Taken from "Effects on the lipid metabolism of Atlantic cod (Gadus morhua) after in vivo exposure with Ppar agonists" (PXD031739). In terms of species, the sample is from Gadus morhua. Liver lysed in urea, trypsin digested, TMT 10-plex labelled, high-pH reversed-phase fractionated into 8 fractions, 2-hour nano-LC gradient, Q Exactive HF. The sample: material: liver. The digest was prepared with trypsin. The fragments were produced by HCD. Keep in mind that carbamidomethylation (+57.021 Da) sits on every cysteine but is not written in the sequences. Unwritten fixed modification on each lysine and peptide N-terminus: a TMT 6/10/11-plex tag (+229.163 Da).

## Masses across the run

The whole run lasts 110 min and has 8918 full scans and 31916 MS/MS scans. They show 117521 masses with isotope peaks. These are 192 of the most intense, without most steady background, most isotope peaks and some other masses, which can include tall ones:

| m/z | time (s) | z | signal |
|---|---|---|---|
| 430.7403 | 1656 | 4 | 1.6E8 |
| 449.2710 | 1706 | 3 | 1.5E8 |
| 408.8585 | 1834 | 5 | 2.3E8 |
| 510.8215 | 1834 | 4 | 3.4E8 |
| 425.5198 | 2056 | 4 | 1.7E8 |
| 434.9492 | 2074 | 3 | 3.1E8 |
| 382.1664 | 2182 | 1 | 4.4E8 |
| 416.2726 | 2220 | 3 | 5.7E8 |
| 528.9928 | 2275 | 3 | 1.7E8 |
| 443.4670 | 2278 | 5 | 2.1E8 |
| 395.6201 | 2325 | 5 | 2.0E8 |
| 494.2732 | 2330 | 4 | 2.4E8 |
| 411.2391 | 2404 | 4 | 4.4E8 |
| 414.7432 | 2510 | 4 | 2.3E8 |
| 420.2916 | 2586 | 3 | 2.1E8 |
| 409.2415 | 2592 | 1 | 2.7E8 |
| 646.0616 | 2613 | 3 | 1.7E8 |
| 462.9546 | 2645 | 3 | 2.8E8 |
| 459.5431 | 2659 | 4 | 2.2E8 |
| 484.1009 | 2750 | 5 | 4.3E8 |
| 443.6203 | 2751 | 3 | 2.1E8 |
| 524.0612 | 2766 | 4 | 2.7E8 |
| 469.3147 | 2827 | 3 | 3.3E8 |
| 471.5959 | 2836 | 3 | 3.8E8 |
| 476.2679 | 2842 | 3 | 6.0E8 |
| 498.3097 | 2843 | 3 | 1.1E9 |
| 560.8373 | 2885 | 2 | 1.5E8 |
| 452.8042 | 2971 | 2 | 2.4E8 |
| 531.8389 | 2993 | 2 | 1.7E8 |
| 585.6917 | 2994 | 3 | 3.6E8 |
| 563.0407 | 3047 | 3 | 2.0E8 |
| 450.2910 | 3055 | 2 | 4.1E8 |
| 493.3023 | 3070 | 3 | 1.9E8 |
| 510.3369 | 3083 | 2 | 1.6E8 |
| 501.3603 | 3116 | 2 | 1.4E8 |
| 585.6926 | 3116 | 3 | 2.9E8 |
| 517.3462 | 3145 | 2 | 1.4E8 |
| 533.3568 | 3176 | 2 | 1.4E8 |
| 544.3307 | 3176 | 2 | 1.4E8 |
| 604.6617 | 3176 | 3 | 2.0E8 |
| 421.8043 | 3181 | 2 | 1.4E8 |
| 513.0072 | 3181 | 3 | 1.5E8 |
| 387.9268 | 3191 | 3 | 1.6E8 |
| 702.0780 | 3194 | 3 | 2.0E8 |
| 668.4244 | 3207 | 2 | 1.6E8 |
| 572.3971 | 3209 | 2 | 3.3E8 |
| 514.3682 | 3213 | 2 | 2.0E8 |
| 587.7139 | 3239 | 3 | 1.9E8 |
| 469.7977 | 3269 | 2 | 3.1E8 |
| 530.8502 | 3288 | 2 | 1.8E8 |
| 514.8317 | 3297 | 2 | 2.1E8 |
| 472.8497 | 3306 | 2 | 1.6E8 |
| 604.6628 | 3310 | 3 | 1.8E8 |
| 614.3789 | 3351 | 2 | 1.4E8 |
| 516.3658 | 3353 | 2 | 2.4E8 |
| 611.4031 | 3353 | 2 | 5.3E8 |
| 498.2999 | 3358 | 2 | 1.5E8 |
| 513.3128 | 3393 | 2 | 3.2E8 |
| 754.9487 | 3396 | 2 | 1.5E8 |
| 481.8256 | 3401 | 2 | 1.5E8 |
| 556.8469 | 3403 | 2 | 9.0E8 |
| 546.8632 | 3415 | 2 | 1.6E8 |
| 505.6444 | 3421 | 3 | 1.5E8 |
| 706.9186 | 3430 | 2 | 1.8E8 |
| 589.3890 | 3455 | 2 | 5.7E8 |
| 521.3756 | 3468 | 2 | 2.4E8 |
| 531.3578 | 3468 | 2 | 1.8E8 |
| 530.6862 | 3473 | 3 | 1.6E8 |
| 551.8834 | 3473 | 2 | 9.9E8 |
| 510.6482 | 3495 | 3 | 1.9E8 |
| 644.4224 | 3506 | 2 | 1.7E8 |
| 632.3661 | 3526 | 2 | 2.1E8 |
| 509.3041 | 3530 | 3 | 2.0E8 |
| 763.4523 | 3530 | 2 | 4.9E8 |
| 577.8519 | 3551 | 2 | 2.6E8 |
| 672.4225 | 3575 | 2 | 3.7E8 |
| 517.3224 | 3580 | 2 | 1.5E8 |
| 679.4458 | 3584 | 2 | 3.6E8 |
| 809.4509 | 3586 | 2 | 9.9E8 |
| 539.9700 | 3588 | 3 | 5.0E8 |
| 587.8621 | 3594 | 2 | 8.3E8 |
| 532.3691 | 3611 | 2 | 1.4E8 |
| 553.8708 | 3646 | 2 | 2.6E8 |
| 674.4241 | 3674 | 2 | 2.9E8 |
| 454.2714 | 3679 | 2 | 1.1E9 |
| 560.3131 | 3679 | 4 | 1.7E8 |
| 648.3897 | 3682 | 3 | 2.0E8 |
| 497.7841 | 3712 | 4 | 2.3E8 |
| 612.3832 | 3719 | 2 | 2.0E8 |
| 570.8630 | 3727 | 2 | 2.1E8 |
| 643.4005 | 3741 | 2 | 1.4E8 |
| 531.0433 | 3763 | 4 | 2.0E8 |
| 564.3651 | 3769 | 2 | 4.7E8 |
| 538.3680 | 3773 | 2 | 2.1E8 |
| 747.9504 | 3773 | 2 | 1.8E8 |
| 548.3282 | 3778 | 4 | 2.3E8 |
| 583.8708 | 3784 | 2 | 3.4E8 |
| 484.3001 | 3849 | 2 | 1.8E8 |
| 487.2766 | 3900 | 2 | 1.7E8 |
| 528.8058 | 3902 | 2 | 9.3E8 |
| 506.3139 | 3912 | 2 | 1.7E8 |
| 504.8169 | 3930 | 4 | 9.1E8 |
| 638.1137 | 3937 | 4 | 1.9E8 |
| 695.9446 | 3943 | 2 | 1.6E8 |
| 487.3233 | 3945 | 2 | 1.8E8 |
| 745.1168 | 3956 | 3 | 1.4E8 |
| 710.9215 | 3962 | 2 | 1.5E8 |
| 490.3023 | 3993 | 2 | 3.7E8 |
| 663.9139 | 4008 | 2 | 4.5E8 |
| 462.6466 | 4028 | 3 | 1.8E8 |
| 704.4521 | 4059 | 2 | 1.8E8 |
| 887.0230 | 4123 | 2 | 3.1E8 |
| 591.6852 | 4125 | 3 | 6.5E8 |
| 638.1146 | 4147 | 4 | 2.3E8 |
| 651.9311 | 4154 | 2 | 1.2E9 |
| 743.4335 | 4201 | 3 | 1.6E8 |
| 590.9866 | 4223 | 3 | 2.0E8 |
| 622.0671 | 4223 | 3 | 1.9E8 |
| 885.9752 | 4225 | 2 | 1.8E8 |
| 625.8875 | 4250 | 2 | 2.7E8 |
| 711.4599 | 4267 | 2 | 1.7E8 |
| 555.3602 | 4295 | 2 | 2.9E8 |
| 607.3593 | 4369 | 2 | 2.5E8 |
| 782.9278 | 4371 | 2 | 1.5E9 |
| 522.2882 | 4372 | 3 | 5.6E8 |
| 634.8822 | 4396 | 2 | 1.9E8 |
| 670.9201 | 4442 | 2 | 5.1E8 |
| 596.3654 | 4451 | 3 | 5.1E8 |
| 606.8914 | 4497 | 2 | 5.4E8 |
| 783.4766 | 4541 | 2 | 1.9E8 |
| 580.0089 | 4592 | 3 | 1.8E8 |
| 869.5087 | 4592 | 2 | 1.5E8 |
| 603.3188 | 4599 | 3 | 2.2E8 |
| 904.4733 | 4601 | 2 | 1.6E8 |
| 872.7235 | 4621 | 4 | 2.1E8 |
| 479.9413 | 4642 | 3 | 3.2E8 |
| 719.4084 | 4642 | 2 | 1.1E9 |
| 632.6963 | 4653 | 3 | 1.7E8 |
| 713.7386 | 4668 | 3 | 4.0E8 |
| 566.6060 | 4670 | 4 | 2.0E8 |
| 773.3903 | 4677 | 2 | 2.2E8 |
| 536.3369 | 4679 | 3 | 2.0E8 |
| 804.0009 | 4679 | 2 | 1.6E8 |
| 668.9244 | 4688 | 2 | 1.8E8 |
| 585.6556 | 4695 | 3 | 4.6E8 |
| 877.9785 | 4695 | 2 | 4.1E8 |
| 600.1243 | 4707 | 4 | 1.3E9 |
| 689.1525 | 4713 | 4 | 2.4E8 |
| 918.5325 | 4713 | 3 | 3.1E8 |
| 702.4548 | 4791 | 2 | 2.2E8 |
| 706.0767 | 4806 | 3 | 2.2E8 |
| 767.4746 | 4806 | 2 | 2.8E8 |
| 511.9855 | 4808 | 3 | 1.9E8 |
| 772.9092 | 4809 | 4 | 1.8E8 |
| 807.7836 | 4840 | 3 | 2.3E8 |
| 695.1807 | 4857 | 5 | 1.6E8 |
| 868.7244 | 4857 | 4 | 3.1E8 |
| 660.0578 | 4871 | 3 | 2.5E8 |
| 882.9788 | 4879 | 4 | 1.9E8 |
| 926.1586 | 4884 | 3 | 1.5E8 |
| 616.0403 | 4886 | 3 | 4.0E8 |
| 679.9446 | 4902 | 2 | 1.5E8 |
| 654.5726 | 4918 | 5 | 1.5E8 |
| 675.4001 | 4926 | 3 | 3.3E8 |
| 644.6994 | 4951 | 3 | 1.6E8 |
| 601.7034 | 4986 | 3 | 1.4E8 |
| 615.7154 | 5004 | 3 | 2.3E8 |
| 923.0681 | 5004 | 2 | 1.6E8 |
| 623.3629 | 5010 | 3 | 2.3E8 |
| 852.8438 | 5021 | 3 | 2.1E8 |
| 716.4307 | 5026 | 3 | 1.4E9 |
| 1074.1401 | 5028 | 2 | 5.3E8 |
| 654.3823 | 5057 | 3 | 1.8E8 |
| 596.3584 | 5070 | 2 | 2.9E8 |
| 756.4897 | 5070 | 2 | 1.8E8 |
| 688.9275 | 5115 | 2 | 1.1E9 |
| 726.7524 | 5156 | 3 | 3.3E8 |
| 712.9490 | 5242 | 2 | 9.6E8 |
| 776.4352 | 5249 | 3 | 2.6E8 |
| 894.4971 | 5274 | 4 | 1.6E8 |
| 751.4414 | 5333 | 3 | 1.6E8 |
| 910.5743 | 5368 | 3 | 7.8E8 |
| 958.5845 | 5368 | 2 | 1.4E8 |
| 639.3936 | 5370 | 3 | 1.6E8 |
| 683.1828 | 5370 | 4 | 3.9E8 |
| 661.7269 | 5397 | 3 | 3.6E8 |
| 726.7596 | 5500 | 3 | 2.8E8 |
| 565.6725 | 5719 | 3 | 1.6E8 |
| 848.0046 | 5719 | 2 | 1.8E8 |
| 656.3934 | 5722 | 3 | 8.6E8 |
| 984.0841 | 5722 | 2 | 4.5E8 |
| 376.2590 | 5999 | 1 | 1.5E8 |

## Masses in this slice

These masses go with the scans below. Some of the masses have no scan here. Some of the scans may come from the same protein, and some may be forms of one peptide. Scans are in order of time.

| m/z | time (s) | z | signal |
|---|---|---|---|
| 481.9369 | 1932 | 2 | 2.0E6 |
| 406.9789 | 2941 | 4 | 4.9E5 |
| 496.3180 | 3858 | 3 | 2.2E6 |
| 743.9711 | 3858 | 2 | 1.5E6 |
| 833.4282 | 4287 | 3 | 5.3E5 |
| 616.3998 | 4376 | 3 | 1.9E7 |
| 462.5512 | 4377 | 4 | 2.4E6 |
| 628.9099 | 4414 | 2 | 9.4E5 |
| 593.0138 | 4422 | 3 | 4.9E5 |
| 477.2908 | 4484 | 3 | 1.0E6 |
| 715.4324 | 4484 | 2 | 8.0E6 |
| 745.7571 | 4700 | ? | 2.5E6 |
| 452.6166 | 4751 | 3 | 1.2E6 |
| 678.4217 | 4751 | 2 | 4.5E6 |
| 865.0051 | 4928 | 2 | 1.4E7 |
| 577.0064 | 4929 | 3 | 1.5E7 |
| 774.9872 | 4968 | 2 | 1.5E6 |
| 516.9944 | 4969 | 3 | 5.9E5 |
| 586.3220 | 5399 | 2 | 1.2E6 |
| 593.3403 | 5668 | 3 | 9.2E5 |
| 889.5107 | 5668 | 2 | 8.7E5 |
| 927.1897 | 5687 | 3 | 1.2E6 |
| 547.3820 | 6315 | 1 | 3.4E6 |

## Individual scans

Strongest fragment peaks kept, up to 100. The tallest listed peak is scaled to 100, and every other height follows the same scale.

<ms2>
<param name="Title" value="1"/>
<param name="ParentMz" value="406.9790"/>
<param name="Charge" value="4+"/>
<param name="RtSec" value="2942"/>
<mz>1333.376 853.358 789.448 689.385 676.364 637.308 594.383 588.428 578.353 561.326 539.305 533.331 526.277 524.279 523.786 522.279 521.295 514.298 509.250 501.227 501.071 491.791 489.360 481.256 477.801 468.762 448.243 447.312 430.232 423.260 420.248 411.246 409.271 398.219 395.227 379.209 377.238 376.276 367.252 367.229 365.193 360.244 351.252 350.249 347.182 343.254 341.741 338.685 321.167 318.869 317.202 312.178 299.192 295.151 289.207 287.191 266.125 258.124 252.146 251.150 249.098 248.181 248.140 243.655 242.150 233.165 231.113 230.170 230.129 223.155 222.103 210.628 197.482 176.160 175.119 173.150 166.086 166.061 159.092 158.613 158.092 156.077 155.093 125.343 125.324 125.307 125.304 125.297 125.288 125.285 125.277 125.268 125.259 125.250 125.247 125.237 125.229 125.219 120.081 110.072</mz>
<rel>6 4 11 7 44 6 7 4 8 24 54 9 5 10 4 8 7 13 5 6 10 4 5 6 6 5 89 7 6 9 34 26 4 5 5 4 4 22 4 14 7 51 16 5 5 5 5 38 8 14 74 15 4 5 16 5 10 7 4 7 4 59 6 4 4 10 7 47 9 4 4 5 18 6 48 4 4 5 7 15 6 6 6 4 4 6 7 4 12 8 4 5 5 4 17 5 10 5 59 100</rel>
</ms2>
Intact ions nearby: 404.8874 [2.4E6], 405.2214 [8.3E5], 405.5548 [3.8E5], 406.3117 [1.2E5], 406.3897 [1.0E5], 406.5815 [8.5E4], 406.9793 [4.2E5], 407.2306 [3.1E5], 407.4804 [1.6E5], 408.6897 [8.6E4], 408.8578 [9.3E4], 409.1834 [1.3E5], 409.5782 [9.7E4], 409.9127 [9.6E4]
Fragment annotation: {"175.119": "y1 +R", "312.178": "y2 +H", "411.246": "y3 +V", "539.305": "y4 +Q", "676.364": "y5 +H", "338.685": "y5^2", "789.448": "y6 +I", "395.227": "y6^2", "468.762": "y7^2 +F", "317.202": "b1 +S", "448.243": "b2 +M", "561.326": "b3 +L", "689.385": "b4 +Q", "158.092": "y1-17", "295.151": "y2-17", "521.295": "y4-18", "522.279": "y4-17", "524.279": "y8-17^2", "430.232": "b2-18", "289.207": "a1", "420.248": "a2", "533.331": "a3", "223.155": "internal IH-28", "242.150": "internal LQ", "251.150": "internal IH", "266.125": "internal HQ", "365.193": "internal HQV", "379.209": "internal IHQ", "398.219": "internal FIH", "526.277": "internal QFIH", "110.072": "immonium H", "120.081": "immonium F", "230.170": "cleaved tag"}
Peptide matches:
  SMLQFIHQVHR (very high, 99%)
Source protein: Carboxypeptidase D, a (cpda, A0A8C5AQC6)

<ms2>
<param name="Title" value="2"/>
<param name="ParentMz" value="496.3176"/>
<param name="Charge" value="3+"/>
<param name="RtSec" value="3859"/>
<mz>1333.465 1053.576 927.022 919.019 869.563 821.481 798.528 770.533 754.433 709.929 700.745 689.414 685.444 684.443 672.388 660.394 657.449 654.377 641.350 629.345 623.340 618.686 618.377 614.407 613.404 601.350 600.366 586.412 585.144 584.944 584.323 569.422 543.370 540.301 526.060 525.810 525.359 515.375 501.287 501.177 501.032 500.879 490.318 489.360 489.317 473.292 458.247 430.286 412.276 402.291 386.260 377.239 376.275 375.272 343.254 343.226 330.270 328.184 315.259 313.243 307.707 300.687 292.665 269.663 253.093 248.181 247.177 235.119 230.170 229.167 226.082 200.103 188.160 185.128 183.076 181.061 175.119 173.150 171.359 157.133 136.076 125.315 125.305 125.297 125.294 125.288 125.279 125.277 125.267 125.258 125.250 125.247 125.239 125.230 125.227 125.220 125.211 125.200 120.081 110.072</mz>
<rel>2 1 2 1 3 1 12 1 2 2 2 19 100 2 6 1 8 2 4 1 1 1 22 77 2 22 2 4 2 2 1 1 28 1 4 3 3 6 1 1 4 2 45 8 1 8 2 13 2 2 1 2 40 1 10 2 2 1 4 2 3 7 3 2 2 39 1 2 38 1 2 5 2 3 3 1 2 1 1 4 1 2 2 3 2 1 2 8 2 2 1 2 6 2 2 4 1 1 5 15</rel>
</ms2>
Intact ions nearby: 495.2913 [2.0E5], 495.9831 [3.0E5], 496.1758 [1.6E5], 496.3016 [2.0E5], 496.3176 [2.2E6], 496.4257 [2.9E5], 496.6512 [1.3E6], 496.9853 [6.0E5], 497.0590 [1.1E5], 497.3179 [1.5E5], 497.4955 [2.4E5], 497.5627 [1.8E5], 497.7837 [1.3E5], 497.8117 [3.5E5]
Fragment annotation: {"376.275": "y1 +K", "490.318": "y2 +N", "618.377": "y3 +Q", "689.414": "y4 +A", "343.254": "b1 +L", "430.286": "b2 +S", "543.370": "b3 +I", "614.407": "b4 +A", "685.444": "b5 +A", "798.528": "b6 +I", "869.563": "b7 +A", "473.292": "y2-17", "600.366": "y3-18", "601.350": "y3-17", "672.388": "y4-17", "412.276": "b2-18", "525.359": "b3-18", "315.259": "a1", "402.291": "a2", "515.375": "a3", "586.412": "a4", "657.449": "a5", "770.533": "a6", "157.133": "internal IA-28", "185.128": "internal IA", "200.103": "internal AQ", "230.170": "cleaved tag"}
Peptide matches:
  LSIAAIAQNK (very high, 99%)
Source protein: Mitochondrial amidoxime-reducing component 1-like (LOC115543882, A0A8C4ZRJ6)

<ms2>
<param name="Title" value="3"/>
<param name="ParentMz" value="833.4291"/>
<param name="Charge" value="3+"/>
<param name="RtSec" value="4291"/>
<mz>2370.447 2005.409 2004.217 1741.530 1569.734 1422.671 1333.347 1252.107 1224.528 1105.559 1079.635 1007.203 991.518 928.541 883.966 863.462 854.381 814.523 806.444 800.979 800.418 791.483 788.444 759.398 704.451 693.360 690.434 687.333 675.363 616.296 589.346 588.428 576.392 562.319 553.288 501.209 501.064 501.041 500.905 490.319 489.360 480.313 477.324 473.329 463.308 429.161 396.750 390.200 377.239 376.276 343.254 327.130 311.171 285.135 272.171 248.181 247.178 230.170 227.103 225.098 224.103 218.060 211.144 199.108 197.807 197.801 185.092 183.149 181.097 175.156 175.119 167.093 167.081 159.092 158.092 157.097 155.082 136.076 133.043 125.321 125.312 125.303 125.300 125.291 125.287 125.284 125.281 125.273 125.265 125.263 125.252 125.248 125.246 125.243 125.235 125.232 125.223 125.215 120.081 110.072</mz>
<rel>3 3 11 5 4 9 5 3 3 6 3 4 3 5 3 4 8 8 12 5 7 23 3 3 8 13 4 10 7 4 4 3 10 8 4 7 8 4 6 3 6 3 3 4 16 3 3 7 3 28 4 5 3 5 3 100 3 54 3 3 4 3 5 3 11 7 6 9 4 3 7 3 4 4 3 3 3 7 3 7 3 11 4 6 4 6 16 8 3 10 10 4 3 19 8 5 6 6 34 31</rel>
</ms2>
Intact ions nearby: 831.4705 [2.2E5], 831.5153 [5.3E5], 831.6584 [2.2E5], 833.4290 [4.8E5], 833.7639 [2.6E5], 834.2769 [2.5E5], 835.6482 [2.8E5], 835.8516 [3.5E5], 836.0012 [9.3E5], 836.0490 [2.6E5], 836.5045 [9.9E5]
Fragment annotation: {"376.276": "y1 +K", "463.308": "y2 +S", "576.392": "y3 +I", "704.451": "y4 +Q", "791.483": "y5 +S", "928.541": "y6 +H", "377.239": "b1 +F", "562.319": "b3 +GQ", "693.360": "b4 +M", "806.444": "b5 +L", "863.462": "b6 +G", "991.518": "b7 +Q", "1105.559": "b8 +N", "1422.671": "b11 +MAD", "1569.734": "b12 +F", "110.072": "immonium H", "120.081": "immonium F", "230.170": "cleaved tag"}
Peptide matches:
  FGQMLGQNMADFHSQISK selected as M+1 (very high, 99%)
Source protein: Cytoplasmic dynein 1 heavy chain 1 (DYNC1H1, A0A8C4Z9E7)

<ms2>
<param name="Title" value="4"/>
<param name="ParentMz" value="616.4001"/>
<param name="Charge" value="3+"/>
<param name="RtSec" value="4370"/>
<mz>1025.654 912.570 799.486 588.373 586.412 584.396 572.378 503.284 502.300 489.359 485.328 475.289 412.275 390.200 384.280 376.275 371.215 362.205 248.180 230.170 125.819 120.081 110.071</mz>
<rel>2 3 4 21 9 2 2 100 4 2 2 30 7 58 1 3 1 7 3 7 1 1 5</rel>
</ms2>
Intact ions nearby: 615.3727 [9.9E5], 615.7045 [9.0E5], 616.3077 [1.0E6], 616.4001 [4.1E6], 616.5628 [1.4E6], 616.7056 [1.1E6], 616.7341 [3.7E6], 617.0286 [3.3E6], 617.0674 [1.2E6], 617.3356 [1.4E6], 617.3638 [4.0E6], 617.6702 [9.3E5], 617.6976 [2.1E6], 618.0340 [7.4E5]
Fragment annotation: {"376.275": "y1 +K", "489.359": "y2 +L", "586.412": "y3 +P", "485.328": "b3 +VGV", "584.396": "b4 +V", "799.486": "b6 +SQ", "912.570": "b7 +L", "1025.654": "b8 +L", "110.071": "immonium H", "230.170": "cleaved tag"}
Peptide matches:
  VGVVSQLLVHPLK (high, 90%)
Source protein: Mitochondrial amidoxime-reducing component 1-like (LOC115543882, A0A8C4ZRJ6)

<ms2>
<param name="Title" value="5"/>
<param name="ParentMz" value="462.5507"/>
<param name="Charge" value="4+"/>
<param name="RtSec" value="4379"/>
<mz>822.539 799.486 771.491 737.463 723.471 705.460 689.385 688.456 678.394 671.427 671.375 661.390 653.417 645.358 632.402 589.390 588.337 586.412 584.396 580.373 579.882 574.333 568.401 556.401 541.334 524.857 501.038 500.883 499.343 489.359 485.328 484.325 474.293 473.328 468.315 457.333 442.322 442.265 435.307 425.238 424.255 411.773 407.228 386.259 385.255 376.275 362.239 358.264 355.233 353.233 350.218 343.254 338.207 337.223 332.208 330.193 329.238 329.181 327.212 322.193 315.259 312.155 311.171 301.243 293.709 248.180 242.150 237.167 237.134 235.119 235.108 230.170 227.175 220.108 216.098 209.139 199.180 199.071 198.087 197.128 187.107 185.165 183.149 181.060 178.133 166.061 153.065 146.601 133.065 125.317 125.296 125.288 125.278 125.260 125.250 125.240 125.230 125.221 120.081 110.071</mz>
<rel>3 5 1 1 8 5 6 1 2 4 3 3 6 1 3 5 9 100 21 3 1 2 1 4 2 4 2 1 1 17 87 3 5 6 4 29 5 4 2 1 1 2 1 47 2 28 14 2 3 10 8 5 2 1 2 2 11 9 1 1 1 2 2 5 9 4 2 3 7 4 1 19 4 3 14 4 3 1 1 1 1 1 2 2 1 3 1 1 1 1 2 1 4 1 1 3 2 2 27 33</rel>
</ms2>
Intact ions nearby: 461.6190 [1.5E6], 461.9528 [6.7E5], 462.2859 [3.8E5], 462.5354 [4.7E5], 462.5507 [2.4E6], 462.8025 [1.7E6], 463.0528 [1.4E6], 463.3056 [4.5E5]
Same neutral mass as scan 4, in a different charge state and at about the same time. Shared peaks include scan 4's b3, b4, b6, y1, y2 and y3.
Fragment annotation: {"376.275": "y1 +K", "489.359": "y2 +L", "586.412": "y3 +P", "293.709": "y3^2", "723.471": "y4 +H", "362.239": "y4^2", "822.539": "y5 +V", "411.773": "y5^2", "468.315": "y6^2 +L", "524.857": "y7^2 +L", "632.402": "y9^2 +SQ", "329.238": "b1 +V", "386.259": "b2 +G", "485.328": "b3 +V", "584.396": "b4 +V", "671.427": "b5 +S", "799.486": "b6 +Q", "568.401": "y3-18", "705.460": "y4-18", "580.373": "y8-17^2", "653.417": "b5-18", "301.243": "a1", "358.264": "a2", "457.333": "a3", "556.401": "a4", "771.491": "a6", "187.107": "internal VS", "198.087": "internal SQ-18", "199.180": "internal LL-28", "209.139": "internal VH-28", "216.098": "internal SQ", "227.175": "internal LL", "235.119": "internal HP", "237.134": "internal VH", "242.150": "internal QL", "311.171": "internal SQL-18", "329.181": "internal SQL", "350.218": "internal LVH", "355.233": "internal QLL", "442.265": "internal SQLL", "110.071": "immonium H", "230.170": "cleaved tag"}
Peptide matches:
  VGVVSQLLVHPLK (very high, 99%)
Source protein: Mitochondrial amidoxime-reducing component 1-like (LOC115543882, A0A8C4ZRJ6)

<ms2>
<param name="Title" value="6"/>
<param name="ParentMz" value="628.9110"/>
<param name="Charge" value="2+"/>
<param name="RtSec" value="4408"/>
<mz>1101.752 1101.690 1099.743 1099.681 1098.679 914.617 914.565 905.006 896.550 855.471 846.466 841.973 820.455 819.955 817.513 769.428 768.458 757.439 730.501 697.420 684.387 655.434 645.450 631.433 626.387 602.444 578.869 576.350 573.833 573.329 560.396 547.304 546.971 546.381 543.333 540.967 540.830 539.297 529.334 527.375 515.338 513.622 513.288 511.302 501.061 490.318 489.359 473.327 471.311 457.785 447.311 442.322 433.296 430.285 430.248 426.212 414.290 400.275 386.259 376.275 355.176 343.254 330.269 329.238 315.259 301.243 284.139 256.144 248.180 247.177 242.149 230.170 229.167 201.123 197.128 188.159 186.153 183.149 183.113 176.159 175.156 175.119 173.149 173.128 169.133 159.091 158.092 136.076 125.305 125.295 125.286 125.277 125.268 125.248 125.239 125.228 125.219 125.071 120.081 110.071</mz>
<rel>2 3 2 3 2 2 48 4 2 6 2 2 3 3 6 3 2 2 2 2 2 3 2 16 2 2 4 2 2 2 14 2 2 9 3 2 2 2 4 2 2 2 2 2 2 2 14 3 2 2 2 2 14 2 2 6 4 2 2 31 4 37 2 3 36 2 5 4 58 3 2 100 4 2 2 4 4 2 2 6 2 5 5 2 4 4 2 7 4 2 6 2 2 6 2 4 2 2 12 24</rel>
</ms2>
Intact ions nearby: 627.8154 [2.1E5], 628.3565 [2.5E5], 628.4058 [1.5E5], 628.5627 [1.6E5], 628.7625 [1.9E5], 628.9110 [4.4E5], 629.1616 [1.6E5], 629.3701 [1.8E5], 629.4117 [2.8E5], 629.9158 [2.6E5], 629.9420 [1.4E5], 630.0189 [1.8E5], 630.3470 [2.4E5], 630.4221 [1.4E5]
Fragment annotation: {"376.275": "y1 +K", "489.359": "y2 +L", "560.396": "y3 +A", "631.433": "y4 +A", "817.513": "y5 +W", "914.565": "y6 +P", "457.785": "y6^2", "343.254": "b1 +I", "626.387": "b3 +PW", "697.420": "b4 +A", "768.458": "b5 +A", "315.259": "a1", "355.176": "internal PWA", "426.212": "internal PWAA", "539.297": "internal PWAAL", "159.091": "immonium W", "230.170": "cleaved tag"}
Peptide matches:
  IPWAALK (very high, 99%)
Source protein: Cytoplasmic dynein 1 heavy chain 1 (DYNC1H1, A0A8C4Z9E7)

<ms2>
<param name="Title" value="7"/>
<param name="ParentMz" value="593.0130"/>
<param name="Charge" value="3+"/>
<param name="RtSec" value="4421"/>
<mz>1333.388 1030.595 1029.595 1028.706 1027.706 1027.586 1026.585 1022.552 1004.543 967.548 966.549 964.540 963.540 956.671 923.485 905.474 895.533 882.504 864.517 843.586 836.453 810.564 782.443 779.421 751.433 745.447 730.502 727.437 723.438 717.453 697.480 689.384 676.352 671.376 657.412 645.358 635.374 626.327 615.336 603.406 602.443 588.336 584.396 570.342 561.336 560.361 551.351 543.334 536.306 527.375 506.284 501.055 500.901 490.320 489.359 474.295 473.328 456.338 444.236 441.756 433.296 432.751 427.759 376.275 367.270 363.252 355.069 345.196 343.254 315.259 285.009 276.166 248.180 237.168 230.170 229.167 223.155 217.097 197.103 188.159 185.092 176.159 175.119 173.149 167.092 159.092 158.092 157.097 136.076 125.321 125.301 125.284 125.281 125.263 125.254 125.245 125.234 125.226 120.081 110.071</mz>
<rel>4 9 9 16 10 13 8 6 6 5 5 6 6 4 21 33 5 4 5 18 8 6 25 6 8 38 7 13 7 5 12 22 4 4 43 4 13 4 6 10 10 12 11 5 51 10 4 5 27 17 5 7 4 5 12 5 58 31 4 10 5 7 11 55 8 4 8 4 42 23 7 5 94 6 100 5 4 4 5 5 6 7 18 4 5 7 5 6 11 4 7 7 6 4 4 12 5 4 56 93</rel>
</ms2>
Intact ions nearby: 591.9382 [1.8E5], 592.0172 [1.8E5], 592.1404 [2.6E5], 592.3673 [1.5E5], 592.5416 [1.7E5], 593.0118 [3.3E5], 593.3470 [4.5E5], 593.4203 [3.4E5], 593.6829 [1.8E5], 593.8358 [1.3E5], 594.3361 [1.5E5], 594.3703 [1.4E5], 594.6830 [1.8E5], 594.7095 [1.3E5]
Fragment annotation: {"376.275": "y1 +K", "536.306": "y2 +C", "635.374": "y3 +V", "782.443": "y4 +F", "895.533": "y5 +I", "343.254": "b1 +L", "456.338": "b2 +L", "527.375": "b3 +A", "745.447": "b5 +MS", "882.504": "b6 +H", "441.756": "b6^2", "727.437": "b5-18", "432.751": "b6-18^2", "315.259": "a1", "717.453": "a5", "110.071": "immonium H", "120.081": "immonium F", "230.170": "cleaved tag"}
Peptide matches:
  LLAMSHIFVCK (very high, 98%)
Source protein: Cytoplasmic dynein 1 heavy chain 1 (DYNC1H1, A0A8C4Z9E7)

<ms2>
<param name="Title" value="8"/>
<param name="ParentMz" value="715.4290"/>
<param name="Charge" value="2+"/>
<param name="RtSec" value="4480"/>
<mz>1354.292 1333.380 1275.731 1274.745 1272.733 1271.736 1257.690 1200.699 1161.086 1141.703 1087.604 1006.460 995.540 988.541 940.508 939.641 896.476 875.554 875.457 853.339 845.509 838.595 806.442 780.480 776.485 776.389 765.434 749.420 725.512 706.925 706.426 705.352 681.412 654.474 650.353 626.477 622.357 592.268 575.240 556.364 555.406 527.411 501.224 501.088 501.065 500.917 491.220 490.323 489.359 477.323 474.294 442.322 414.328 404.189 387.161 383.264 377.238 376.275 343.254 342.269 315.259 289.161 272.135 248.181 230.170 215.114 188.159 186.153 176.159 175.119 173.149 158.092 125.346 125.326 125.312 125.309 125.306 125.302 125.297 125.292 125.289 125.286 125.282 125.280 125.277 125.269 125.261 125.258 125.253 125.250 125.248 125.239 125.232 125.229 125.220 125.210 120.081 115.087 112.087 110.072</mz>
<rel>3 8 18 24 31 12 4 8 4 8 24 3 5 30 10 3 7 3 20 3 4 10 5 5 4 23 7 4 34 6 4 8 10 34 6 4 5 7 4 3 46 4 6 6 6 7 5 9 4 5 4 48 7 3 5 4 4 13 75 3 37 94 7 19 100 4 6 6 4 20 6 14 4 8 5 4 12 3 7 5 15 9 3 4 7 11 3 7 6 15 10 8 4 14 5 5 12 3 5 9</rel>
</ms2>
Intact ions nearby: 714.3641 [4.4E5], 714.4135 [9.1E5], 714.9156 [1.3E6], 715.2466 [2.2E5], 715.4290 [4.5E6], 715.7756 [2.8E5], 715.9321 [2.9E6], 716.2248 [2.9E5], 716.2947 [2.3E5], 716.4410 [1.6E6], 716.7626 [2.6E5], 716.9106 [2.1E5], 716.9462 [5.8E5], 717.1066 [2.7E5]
Fragment annotation: {"175.119": "y1 +R", "289.161": "y3 +GG", "404.189": "y4 +D", "491.220": "y5 +S", "592.268": "y6 +T", "705.352": "y7 +L", "776.389": "y8 +A", "875.457": "y9 +V", "988.541": "y10 +L", "1087.604": "y11 +V", "343.254": "b1 +L", "442.322": "b2 +V", "555.406": "b3 +L", "654.474": "b4 +V", "725.512": "b5 +A", "838.595": "b6 +L", "939.641": "b7 +T", "1141.703": "b9 +SD", "158.092": "y1-17", "215.114": "y2-17", "272.135": "y3-17", "387.161": "y4-17", "575.240": "y6-17", "315.259": "a1", "414.328": "a2", "527.411": "a3", "626.477": "a4", "706.426": "parent-18^2", "706.925": "parent-17^2", "383.264": "internal VLVA", "112.087": "immonium R-17", "230.170": "cleaved tag"}
Peptide matches:
  LVLVALTSDGGR (high, 90%)
Source protein: Mitochondrial amidoxime-reducing component 1-like (LOC115543882, A0A8C4ZRJ6)

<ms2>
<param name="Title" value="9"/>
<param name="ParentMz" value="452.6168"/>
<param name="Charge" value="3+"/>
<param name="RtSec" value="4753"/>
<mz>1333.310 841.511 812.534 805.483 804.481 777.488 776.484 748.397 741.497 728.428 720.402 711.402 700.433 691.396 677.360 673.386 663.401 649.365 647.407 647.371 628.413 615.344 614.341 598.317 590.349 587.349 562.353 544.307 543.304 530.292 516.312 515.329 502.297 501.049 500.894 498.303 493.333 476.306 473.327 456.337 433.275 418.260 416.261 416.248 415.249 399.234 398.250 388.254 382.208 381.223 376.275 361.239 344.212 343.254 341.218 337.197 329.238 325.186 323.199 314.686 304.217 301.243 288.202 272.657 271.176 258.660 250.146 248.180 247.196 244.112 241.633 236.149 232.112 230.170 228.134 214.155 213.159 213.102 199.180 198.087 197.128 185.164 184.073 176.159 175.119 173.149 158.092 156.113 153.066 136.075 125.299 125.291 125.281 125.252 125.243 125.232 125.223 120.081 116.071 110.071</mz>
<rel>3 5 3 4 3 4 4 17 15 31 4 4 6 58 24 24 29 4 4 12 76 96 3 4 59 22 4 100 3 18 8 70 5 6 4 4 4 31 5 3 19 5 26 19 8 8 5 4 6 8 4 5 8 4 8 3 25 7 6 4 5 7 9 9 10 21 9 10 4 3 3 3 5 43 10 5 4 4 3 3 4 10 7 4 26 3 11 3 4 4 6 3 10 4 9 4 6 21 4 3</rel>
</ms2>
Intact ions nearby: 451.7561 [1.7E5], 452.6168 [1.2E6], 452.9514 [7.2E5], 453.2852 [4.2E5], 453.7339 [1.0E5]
Fragment annotation: {"175.119": "y1 +R", "288.202": "y2 +I", "416.261": "y3 +Q", "515.329": "y4 +V", "628.413": "y5 +L", "741.497": "y6 +L", "812.534": "y7 +A", "416.248": "b1 +W", "544.307": "b2 +Q", "615.344": "b3 +A", "728.428": "b4 +L", "841.511": "b5 +L", "158.092": "y1-17", "271.176": "y2-17", "398.250": "y3-18", "399.234": "y3-17", "498.303": "y4-17", "598.317": "b3-17", "711.402": "b4-17", "388.254": "a1", "516.312": "a2", "587.349": "a3", "700.433": "a4", "185.164": "internal LV-28", "213.159": "internal LV", "228.134": "internal VQ", "341.218": "internal LVQ", "230.170": "cleaved tag"}
Peptide matches:
  WQALLVQIR (very high, 99%)
Source protein: Cytoplasmic dynein 1 heavy chain 1 (DYNC1H1, A0A8C4Z9E7)

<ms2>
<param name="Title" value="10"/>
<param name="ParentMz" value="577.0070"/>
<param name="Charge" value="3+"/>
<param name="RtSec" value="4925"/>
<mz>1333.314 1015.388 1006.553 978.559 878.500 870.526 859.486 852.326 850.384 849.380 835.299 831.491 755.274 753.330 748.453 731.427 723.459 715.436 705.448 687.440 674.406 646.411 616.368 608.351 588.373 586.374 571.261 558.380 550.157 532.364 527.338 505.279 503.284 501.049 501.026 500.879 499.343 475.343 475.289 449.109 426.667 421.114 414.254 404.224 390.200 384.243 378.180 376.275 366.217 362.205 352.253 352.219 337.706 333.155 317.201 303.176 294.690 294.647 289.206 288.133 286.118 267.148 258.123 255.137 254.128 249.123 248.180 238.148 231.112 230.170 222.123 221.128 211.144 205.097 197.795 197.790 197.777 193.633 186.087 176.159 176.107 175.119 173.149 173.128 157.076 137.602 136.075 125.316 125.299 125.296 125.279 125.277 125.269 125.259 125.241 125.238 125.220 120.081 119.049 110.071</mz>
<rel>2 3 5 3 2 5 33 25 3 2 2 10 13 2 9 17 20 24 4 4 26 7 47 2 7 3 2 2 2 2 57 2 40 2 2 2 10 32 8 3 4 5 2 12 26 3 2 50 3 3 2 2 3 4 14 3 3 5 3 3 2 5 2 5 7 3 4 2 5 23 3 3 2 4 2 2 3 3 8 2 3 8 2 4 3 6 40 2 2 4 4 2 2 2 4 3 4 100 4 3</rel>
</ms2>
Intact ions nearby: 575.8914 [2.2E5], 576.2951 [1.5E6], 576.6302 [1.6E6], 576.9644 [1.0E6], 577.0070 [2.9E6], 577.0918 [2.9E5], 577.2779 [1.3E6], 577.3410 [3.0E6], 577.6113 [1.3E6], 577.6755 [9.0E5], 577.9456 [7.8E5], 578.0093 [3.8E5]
Fragment annotation: {"376.275": "y1 +K", "475.343": "y2 +V", "723.459": "y4 +FT", "870.526": "y5 +F", "317.201": "b1 +S", "414.254": "b2 +P", "527.338": "b3 +L", "674.406": "b4 +F", "731.427": "b5 +G", "859.486": "b6 +Q", "1006.553": "b7 +F", "558.380": "y3-18", "705.448": "y4-18", "289.206": "a1", "499.343": "a3", "646.411": "a4", "831.491": "a6", "978.559": "a7", "186.087": "internal GQ", "205.097": "internal FG", "211.144": "internal PL", "221.128": "internal FT-28", "231.112": "internal FT-18", "249.123": "internal FT", "333.155": "internal FGQ", "120.081": "immonium F", "230.170": "cleaved tag"}
Peptide matches:
  SPLFGQFFTVK (very high, 99%)
Source protein: Mitochondrial amidoxime-reducing component 1-like (LOC115543882, A0A8C4ZRJ6)

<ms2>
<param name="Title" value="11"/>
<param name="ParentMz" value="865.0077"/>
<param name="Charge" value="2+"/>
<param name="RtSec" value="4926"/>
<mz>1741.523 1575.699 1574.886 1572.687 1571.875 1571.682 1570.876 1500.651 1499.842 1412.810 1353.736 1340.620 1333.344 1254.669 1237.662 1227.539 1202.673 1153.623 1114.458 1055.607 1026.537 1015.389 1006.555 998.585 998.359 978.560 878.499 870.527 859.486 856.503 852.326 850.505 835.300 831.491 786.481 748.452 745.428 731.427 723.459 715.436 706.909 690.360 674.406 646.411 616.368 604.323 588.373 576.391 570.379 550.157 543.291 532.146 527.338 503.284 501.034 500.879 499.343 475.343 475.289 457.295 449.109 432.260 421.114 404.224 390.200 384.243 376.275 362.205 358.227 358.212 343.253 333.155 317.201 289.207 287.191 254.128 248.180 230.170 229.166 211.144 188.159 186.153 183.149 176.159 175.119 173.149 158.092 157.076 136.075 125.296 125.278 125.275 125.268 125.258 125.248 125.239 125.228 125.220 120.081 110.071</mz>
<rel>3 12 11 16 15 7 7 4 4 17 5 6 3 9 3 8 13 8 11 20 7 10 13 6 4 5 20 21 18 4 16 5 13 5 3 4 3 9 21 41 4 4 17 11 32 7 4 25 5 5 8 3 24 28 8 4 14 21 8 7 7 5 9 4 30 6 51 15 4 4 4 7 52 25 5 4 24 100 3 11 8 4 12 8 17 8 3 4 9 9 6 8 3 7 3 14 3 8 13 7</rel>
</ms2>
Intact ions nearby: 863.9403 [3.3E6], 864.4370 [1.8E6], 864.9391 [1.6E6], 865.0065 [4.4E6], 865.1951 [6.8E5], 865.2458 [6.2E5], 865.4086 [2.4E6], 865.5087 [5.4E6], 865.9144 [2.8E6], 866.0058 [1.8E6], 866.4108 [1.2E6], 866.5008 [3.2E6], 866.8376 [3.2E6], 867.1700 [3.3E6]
The same neutral mass as scan 10, at another charge and at about the same time. Shared peaks include that scan's b4, b5, b6, b7, y1, y2, y4 and y5.
Fragment annotation: {"376.275": "y1 +K", "475.343": "y2 +V", "576.391": "y3 +T", "723.459": "y4 +F", "870.527": "y5 +F", "998.585": "y6 +Q", "1055.607": "y7 +G", "1202.673": "y8 +F", "1412.810": "y10 +PL", "706.909": "y10^2", "317.201": "b1 +S", "527.338": "b3 +PL", "674.406": "b4 +F", "731.427": "b5 +G", "859.486": "b6 +Q", "1006.555": "b7 +F", "1153.623": "b8 +F", "1254.669": "b9 +T", "1353.736": "b10 +V", "289.207": "a1", "499.343": "a3", "646.411": "a4", "831.491": "a6", "978.560": "a7", "333.155": "internal FGQ", "358.212": "internal PLF", "543.291": "internal PLFGQ", "690.360": "internal PLFGQF", "120.081": "immonium F", "230.170": "cleaved tag"}
Peptide matches:
  SPLFGQFFTVK (very high, 99%)
Source protein: Mitochondrial amidoxime-reducing component 1-like (LOC115543882, A0A8C4ZRJ6)

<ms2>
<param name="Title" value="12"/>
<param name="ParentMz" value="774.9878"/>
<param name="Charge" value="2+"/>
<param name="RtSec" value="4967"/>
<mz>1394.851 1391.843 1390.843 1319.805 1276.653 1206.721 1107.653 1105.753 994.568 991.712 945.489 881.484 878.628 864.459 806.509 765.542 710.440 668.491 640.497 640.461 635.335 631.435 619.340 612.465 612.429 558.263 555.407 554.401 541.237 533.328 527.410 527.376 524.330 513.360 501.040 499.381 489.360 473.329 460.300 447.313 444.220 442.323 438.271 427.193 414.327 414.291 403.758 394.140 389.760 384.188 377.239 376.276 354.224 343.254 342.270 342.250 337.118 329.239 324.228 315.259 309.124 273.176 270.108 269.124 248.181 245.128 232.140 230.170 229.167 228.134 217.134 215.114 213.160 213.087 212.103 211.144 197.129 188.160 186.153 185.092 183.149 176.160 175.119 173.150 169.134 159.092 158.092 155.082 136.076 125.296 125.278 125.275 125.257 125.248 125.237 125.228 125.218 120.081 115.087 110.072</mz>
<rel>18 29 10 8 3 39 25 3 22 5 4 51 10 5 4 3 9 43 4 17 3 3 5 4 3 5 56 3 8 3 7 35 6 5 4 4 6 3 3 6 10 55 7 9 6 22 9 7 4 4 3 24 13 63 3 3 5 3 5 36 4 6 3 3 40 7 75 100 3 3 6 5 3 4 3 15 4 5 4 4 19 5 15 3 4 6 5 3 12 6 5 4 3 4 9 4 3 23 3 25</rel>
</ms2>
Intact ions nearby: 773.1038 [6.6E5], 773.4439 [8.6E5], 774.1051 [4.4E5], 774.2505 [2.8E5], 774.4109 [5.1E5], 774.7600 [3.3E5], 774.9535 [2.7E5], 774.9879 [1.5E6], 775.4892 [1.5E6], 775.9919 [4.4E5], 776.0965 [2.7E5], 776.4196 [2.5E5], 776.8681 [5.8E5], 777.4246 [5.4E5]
Fragment annotation: {"175.119": "y1 +R", "232.140": "y2 +G", "444.220": "y4 +PD", "558.263": "y5 +N", "881.484": "y8 +PLI", "994.568": "y9 +L", "1107.653": "y10 +I", "1206.721": "y11 +V", "343.254": "b1 +I", "442.323": "b2 +V", "555.407": "b3 +I", "668.491": "b4 +L", "765.542": "b5 +P", "878.628": "b6 +L", "991.712": "b7 +I", "1105.753": "b8 +N", "158.092": "y1-17", "215.114": "y2-17", "427.193": "y4-17", "541.237": "y5-17", "864.459": "y8-17", "315.259": "a1", "414.327": "a2", "527.410": "a3", "640.497": "a4", "183.149": "internal LP-28", "185.092": "internal PD-28", "211.144": "internal LP", "212.103": "internal NP", "213.087": "internal PD", "213.160": "internal VI", "228.134": "internal IN", "270.108": "internal PDG", "324.228": "internal ILP", "438.271": "internal PLIN", "230.170": "cleaved tag"}
Peptide matches:
  IVILPLINPDGR (very high, 99%)
Source protein: Carboxypeptidase D, a (cpda, A0A8C5AQC6)

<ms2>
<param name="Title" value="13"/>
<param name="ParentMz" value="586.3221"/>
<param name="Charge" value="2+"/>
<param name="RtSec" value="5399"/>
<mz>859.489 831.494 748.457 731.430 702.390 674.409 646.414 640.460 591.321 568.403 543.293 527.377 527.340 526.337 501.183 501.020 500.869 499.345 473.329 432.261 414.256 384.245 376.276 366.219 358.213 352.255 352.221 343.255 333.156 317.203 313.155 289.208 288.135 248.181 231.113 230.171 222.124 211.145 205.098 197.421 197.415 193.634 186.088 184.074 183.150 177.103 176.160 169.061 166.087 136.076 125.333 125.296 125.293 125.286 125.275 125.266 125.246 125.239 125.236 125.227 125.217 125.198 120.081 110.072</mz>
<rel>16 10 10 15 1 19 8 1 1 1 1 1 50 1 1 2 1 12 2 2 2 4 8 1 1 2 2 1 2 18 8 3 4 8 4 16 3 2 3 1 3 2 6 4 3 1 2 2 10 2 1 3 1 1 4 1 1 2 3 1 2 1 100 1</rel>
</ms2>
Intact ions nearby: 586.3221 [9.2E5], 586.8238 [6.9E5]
Relative to scan 10, this peptide measures about 557.37 Da lighter. Recurring here: that scan's b1, b2, b3, b4, b5 and b6. Moved by the same mass: that scan's y4 to 166.087 (y1 here), y5 to 313.155 (y2 here).
Fragment annotation: {"166.087": "y1 +F", "313.155": "y2 +F", "317.203": "b1 +S", "414.256": "b2 +P", "527.340": "b3 +L", "674.409": "b4 +F", "731.430": "b5 +G", "859.489": "b6 +Q", "289.208": "a1", "499.345": "a3", "646.414": "a4", "831.494": "a6", "177.103": "internal FG-28", "183.150": "internal PL-28", "186.088": "internal GQ", "205.098": "internal FG", "211.145": "internal PL", "333.156": "internal FGQ", "358.213": "internal PLF", "543.293": "internal PLFGQ", "120.081": "immonium F", "230.171": "cleaved tag"}
Peptide matches:
  SPLFGQFF (very high, 99%)
Source protein: Mitochondrial amidoxime-reducing component 1-like (LOC115543882, A0A8C4ZRJ6)

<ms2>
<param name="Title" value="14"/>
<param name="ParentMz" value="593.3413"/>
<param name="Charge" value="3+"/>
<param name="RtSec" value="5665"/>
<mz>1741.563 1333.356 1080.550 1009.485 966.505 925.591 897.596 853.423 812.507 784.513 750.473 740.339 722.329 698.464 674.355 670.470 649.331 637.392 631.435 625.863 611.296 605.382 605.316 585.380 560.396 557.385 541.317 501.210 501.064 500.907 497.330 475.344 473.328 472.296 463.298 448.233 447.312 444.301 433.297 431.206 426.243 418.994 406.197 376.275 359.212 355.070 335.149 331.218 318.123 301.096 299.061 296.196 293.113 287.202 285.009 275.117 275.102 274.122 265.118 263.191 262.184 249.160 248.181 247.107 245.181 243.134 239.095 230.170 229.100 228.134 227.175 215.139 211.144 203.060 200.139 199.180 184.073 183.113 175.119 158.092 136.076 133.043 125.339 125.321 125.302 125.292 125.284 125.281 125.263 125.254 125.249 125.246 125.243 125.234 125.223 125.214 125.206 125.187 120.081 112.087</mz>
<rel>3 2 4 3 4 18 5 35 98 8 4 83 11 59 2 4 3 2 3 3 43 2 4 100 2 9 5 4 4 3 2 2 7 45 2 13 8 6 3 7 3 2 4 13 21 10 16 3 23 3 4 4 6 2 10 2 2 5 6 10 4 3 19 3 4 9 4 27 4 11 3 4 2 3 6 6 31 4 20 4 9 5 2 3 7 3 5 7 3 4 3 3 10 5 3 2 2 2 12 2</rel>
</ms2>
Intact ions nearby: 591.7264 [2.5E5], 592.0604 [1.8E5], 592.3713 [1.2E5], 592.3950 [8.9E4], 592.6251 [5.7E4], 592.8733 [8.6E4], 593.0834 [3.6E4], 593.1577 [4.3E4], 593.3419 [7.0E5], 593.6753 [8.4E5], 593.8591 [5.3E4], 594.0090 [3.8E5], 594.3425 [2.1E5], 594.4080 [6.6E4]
Fragment annotation: {"175.119": "y1 +R", "335.149": "y2 +C", "448.233": "y3 +L", "611.296": "y4 +Y", "740.339": "y5 +E", "853.423": "y6 +I", "966.505": "y7 +L", "1080.550": "y8 +N", "359.212": "b1 +E", "472.296": "b2 +L", "585.380": "b3 +L", "698.464": "b4 +L", "812.507": "b5 +N", "925.591": "b6 +L", "158.092": "y1-17", "318.123": "y2-17", "431.206": "y3-17", "722.329": "y5-18", "331.218": "a1", "444.301": "a2", "557.385": "a3", "670.470": "a4", "784.513": "a5", "897.596": "a6", "199.180": "internal LL-28", "200.139": "internal LN-28", "215.139": "internal IE-28", "227.175": "internal LL", "228.134": "internal LN", "243.134": "internal IE", "265.118": "internal EY-28", "274.122": "internal LC", "275.102": "internal EY-18", "293.113": "internal EY", "406.197": "internal IEY", "112.087": "immonium R-17", "133.043": "immonium C(cam)", "136.076": "immonium Y", "230.170": "cleaved tag"}
Peptide matches:
  ELLLNLIEYLCR (very high, 99%)
Source protein: Carboxypeptidase D, a (cpda, A0A8C5AQC6)
Likely interfering peptide: M[Oxidation]LDFEQFLPM[Oxidation]LLAIAK [z=4] - y1 376.275, y2 447.312, y3 560.396, b3 605.316, y4 631.435, b6 1009.485

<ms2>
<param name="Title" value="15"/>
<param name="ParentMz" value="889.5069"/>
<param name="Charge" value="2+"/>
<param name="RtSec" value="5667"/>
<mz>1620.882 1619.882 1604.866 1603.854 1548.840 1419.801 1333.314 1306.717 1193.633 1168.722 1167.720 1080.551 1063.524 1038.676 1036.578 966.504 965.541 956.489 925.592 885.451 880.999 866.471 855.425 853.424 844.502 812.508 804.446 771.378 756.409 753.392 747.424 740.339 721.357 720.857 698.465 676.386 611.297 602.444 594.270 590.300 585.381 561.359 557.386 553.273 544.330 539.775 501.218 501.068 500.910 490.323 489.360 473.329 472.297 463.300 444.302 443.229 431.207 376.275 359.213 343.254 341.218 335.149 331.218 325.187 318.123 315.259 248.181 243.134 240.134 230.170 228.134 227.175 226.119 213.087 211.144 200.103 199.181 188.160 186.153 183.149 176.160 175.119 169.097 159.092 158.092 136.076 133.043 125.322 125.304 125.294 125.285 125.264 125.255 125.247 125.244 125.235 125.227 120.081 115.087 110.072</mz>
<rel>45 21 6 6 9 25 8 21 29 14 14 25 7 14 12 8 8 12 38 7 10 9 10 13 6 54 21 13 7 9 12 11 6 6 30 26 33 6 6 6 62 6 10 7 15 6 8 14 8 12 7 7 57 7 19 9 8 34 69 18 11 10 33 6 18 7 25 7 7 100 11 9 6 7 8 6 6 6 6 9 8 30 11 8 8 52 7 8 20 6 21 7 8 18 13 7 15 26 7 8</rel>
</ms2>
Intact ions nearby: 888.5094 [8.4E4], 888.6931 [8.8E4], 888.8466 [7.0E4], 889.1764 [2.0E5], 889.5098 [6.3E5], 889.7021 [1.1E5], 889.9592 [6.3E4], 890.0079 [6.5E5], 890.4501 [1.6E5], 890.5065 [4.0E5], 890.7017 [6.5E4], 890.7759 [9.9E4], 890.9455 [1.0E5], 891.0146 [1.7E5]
The same neutral mass as scan 14, in a different charge state and at about the same time. The peaks in common include that scan's b6, y1, y2, y4, y5, y6, y7 and y8.
Fragment annotation: {"175.119": "y1 +R", "335.149": "y2 +C", "611.297": "y4 +YL", "740.339": "y5 +E", "853.424": "y6 +I", "966.504": "y7 +L", "1080.551": "y8 +N", "1193.633": "y9 +L", "1306.717": "y10 +L", "1419.801": "y11 +L", "359.213": "b1 +E", "472.297": "b2 +L", "585.381": "b3 +L", "698.465": "b4 +L", "812.508": "b5 +N", "925.592": "b6 +L", "1038.676": "b7 +I", "1167.720": "b8 +E", "158.092": "y1-17", "318.123": "y2-17", "431.207": "y3-17", "594.270": "y4-17", "1063.524": "y8-17", "331.218": "a1", "444.302": "a2", "557.386": "a3", "880.999": "parent-17^2", "199.181": "internal LL-28", "227.175": "internal LL", "228.134": "internal LN", "243.134": "internal IE", "341.218": "internal LLN", "133.043": "immonium C(cam)", "136.076": "immonium Y", "230.170": "cleaved tag", "1168.722": "b8+i"}
Peptide matches:
  ELLLNLIEYLCR (very high, 99%)
Source protein: Carboxypeptidase D, a (cpda, A0A8C5AQC6)

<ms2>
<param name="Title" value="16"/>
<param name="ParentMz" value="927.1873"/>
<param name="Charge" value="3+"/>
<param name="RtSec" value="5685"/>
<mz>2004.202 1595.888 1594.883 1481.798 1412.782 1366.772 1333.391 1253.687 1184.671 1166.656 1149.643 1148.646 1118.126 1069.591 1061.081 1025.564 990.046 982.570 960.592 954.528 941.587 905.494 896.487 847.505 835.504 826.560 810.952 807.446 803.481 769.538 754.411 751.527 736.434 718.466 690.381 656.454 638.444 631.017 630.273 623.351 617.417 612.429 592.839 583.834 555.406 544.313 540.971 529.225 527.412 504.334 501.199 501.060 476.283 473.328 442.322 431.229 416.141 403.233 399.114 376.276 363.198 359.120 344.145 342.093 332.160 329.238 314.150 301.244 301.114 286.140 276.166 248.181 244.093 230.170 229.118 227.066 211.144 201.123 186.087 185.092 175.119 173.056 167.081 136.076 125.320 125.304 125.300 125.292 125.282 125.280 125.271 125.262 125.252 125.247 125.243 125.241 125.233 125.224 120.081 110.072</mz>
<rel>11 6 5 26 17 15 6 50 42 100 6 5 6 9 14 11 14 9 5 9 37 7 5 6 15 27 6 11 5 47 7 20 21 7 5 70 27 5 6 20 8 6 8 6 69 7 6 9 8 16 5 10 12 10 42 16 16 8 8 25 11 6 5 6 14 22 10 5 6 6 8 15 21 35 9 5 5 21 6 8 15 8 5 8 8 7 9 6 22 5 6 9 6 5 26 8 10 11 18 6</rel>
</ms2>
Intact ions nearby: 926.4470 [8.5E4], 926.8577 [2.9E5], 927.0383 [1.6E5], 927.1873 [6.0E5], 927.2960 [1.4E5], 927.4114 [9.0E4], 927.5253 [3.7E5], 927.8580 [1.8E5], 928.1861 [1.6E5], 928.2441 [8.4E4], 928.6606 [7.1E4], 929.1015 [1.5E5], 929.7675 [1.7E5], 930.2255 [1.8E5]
Fragment annotation: {"175.119": "y1 +R", "276.166": "y2 +T", "363.198": "y3 +S", "476.283": "y4 +L", "623.351": "y5 +F", "736.434": "y6 +I", "835.504": "y7 +V", "982.570": "y8 +F", "1166.656": "y10 +PS", "583.834": "y10^2", "1253.687": "y11 +S", "1366.772": "y12 +L", "1481.798": "y13 +D", "1594.883": "y14 +I", "329.238": "b1 +V", "442.322": "b2 +L", "555.406": "b3 +I", "656.454": "b4 +T", "769.538": "b5 +L", "826.560": "b6 +G", "941.587": "b7 +D", "1184.671": "b9 +QD", "1412.782": "b11 +ID", "1148.646": "y10-18", "638.444": "b4-18", "751.527": "b5-18", "301.244": "a1", "527.412": "a3", "167.081": "internal SP-18", "173.056": "internal GD", "185.092": "internal SP", "201.123": "internal LS", "229.118": "internal DI", "244.093": "internal DQ", "286.140": "internal LGD", "301.114": "internal GDQ", "314.150": "internal PSF-18", "332.160": "internal PSF", "344.145": "internal DID", "359.120": "internal DQD", "416.141": "internal GDQD", "431.229": "internal PSFV", "544.313": "internal PSFVI", "120.081": "immonium F", "230.170": "cleaved tag", "1149.643": "y10-18+i", "1595.888": "y14+i"}
Peptide matches:
  VLITLGDQDIDLSPSFVIFLSTR selected as M+1 (very high, 99%)
Source protein: Cytoplasmic dynein 1 heavy chain 1 (DYNC1H1, A0A8C4Z9E7)

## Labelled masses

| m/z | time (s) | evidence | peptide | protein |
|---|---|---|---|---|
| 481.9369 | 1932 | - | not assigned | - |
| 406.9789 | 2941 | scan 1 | SMLQFIHQVHR | cpda |
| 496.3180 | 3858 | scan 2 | LSIAAIAQNK | Mitochondrial amidoxime-reducing component 1-like (A0A8C4ZRJ6) |
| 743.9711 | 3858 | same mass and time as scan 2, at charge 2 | LSIAAIAQNK | Mitochondrial amidoxime-reducing component 1-like (A0A8C4ZRJ6) |
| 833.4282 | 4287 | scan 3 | FGQMLGQNMADFHSQISK selected as M+1 | DYNC1H1 |
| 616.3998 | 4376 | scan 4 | VGVVSQLLVHPLK | Mitochondrial amidoxime-reducing component 1-like (A0A8C4ZRJ6) |
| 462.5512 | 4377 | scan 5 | VGVVSQLLVHPLK | Mitochondrial amidoxime-reducing component 1-like (A0A8C4ZRJ6) |
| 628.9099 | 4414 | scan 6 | IPWAALK | DYNC1H1 |
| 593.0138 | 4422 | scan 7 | LLAMSHIFVCK | DYNC1H1 |
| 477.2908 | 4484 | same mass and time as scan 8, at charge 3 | LVLVALTSDGGR | Mitochondrial amidoxime-reducing component 1-like (A0A8C4ZRJ6) |
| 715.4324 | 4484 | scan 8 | LVLVALTSDGGR | Mitochondrial amidoxime-reducing component 1-like (A0A8C4ZRJ6) |
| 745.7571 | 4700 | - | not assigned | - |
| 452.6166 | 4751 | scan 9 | WQALLVQIR | DYNC1H1 |
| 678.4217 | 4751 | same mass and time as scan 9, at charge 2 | WQALLVQIR | DYNC1H1 |
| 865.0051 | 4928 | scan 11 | SPLFGQFFTVK | Mitochondrial amidoxime-reducing component 1-like (A0A8C4ZRJ6) |
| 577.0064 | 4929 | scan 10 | SPLFGQFFTVK | Mitochondrial amidoxime-reducing component 1-like (A0A8C4ZRJ6) |
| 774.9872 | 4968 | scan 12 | IVILPLINPDGR | cpda |
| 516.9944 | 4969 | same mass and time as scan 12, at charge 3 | IVILPLINPDGR | cpda |
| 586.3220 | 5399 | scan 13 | SPLFGQFF | Mitochondrial amidoxime-reducing component 1-like (A0A8C4ZRJ6) |
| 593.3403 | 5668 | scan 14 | ELLLNLIEYLCR | cpda |
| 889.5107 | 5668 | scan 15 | ELLLNLIEYLCR | cpda |
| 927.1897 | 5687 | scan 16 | VLITLGDQDIDLSPSFVIFLSTR selected as M+1 | DYNC1H1 |
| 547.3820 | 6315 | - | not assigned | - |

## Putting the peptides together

- Scans 1, 12, 14 and 15: 3 peptides of Carboxypeptidase D, a (cpda, A0A8C5AQC6). These scans cover residues 563-574, 775-785 and 1012-1023 of its 1364 residues.
- Scans 2, 4, 5, 8, 10, 11 and 13: 5 peptides of Mitochondrial amidoxime-reducing component 1-like (LOC115543882, A0A8C4ZRJ6). These scans cover residues 6-15, 46-58, 103-114 and 302-312 of its 328 residues.
- Scans 3, 6, 7, 9 and 16: 5 peptides of Cytoplasmic dynein 1 heavy chain 1 (DYNC1H1, A0A8C4Z9E7). These scans cover residues 1075-1083, 1127-1144, 3655-3677, 3996-4006 and 4233-4239 of its 4640 residues.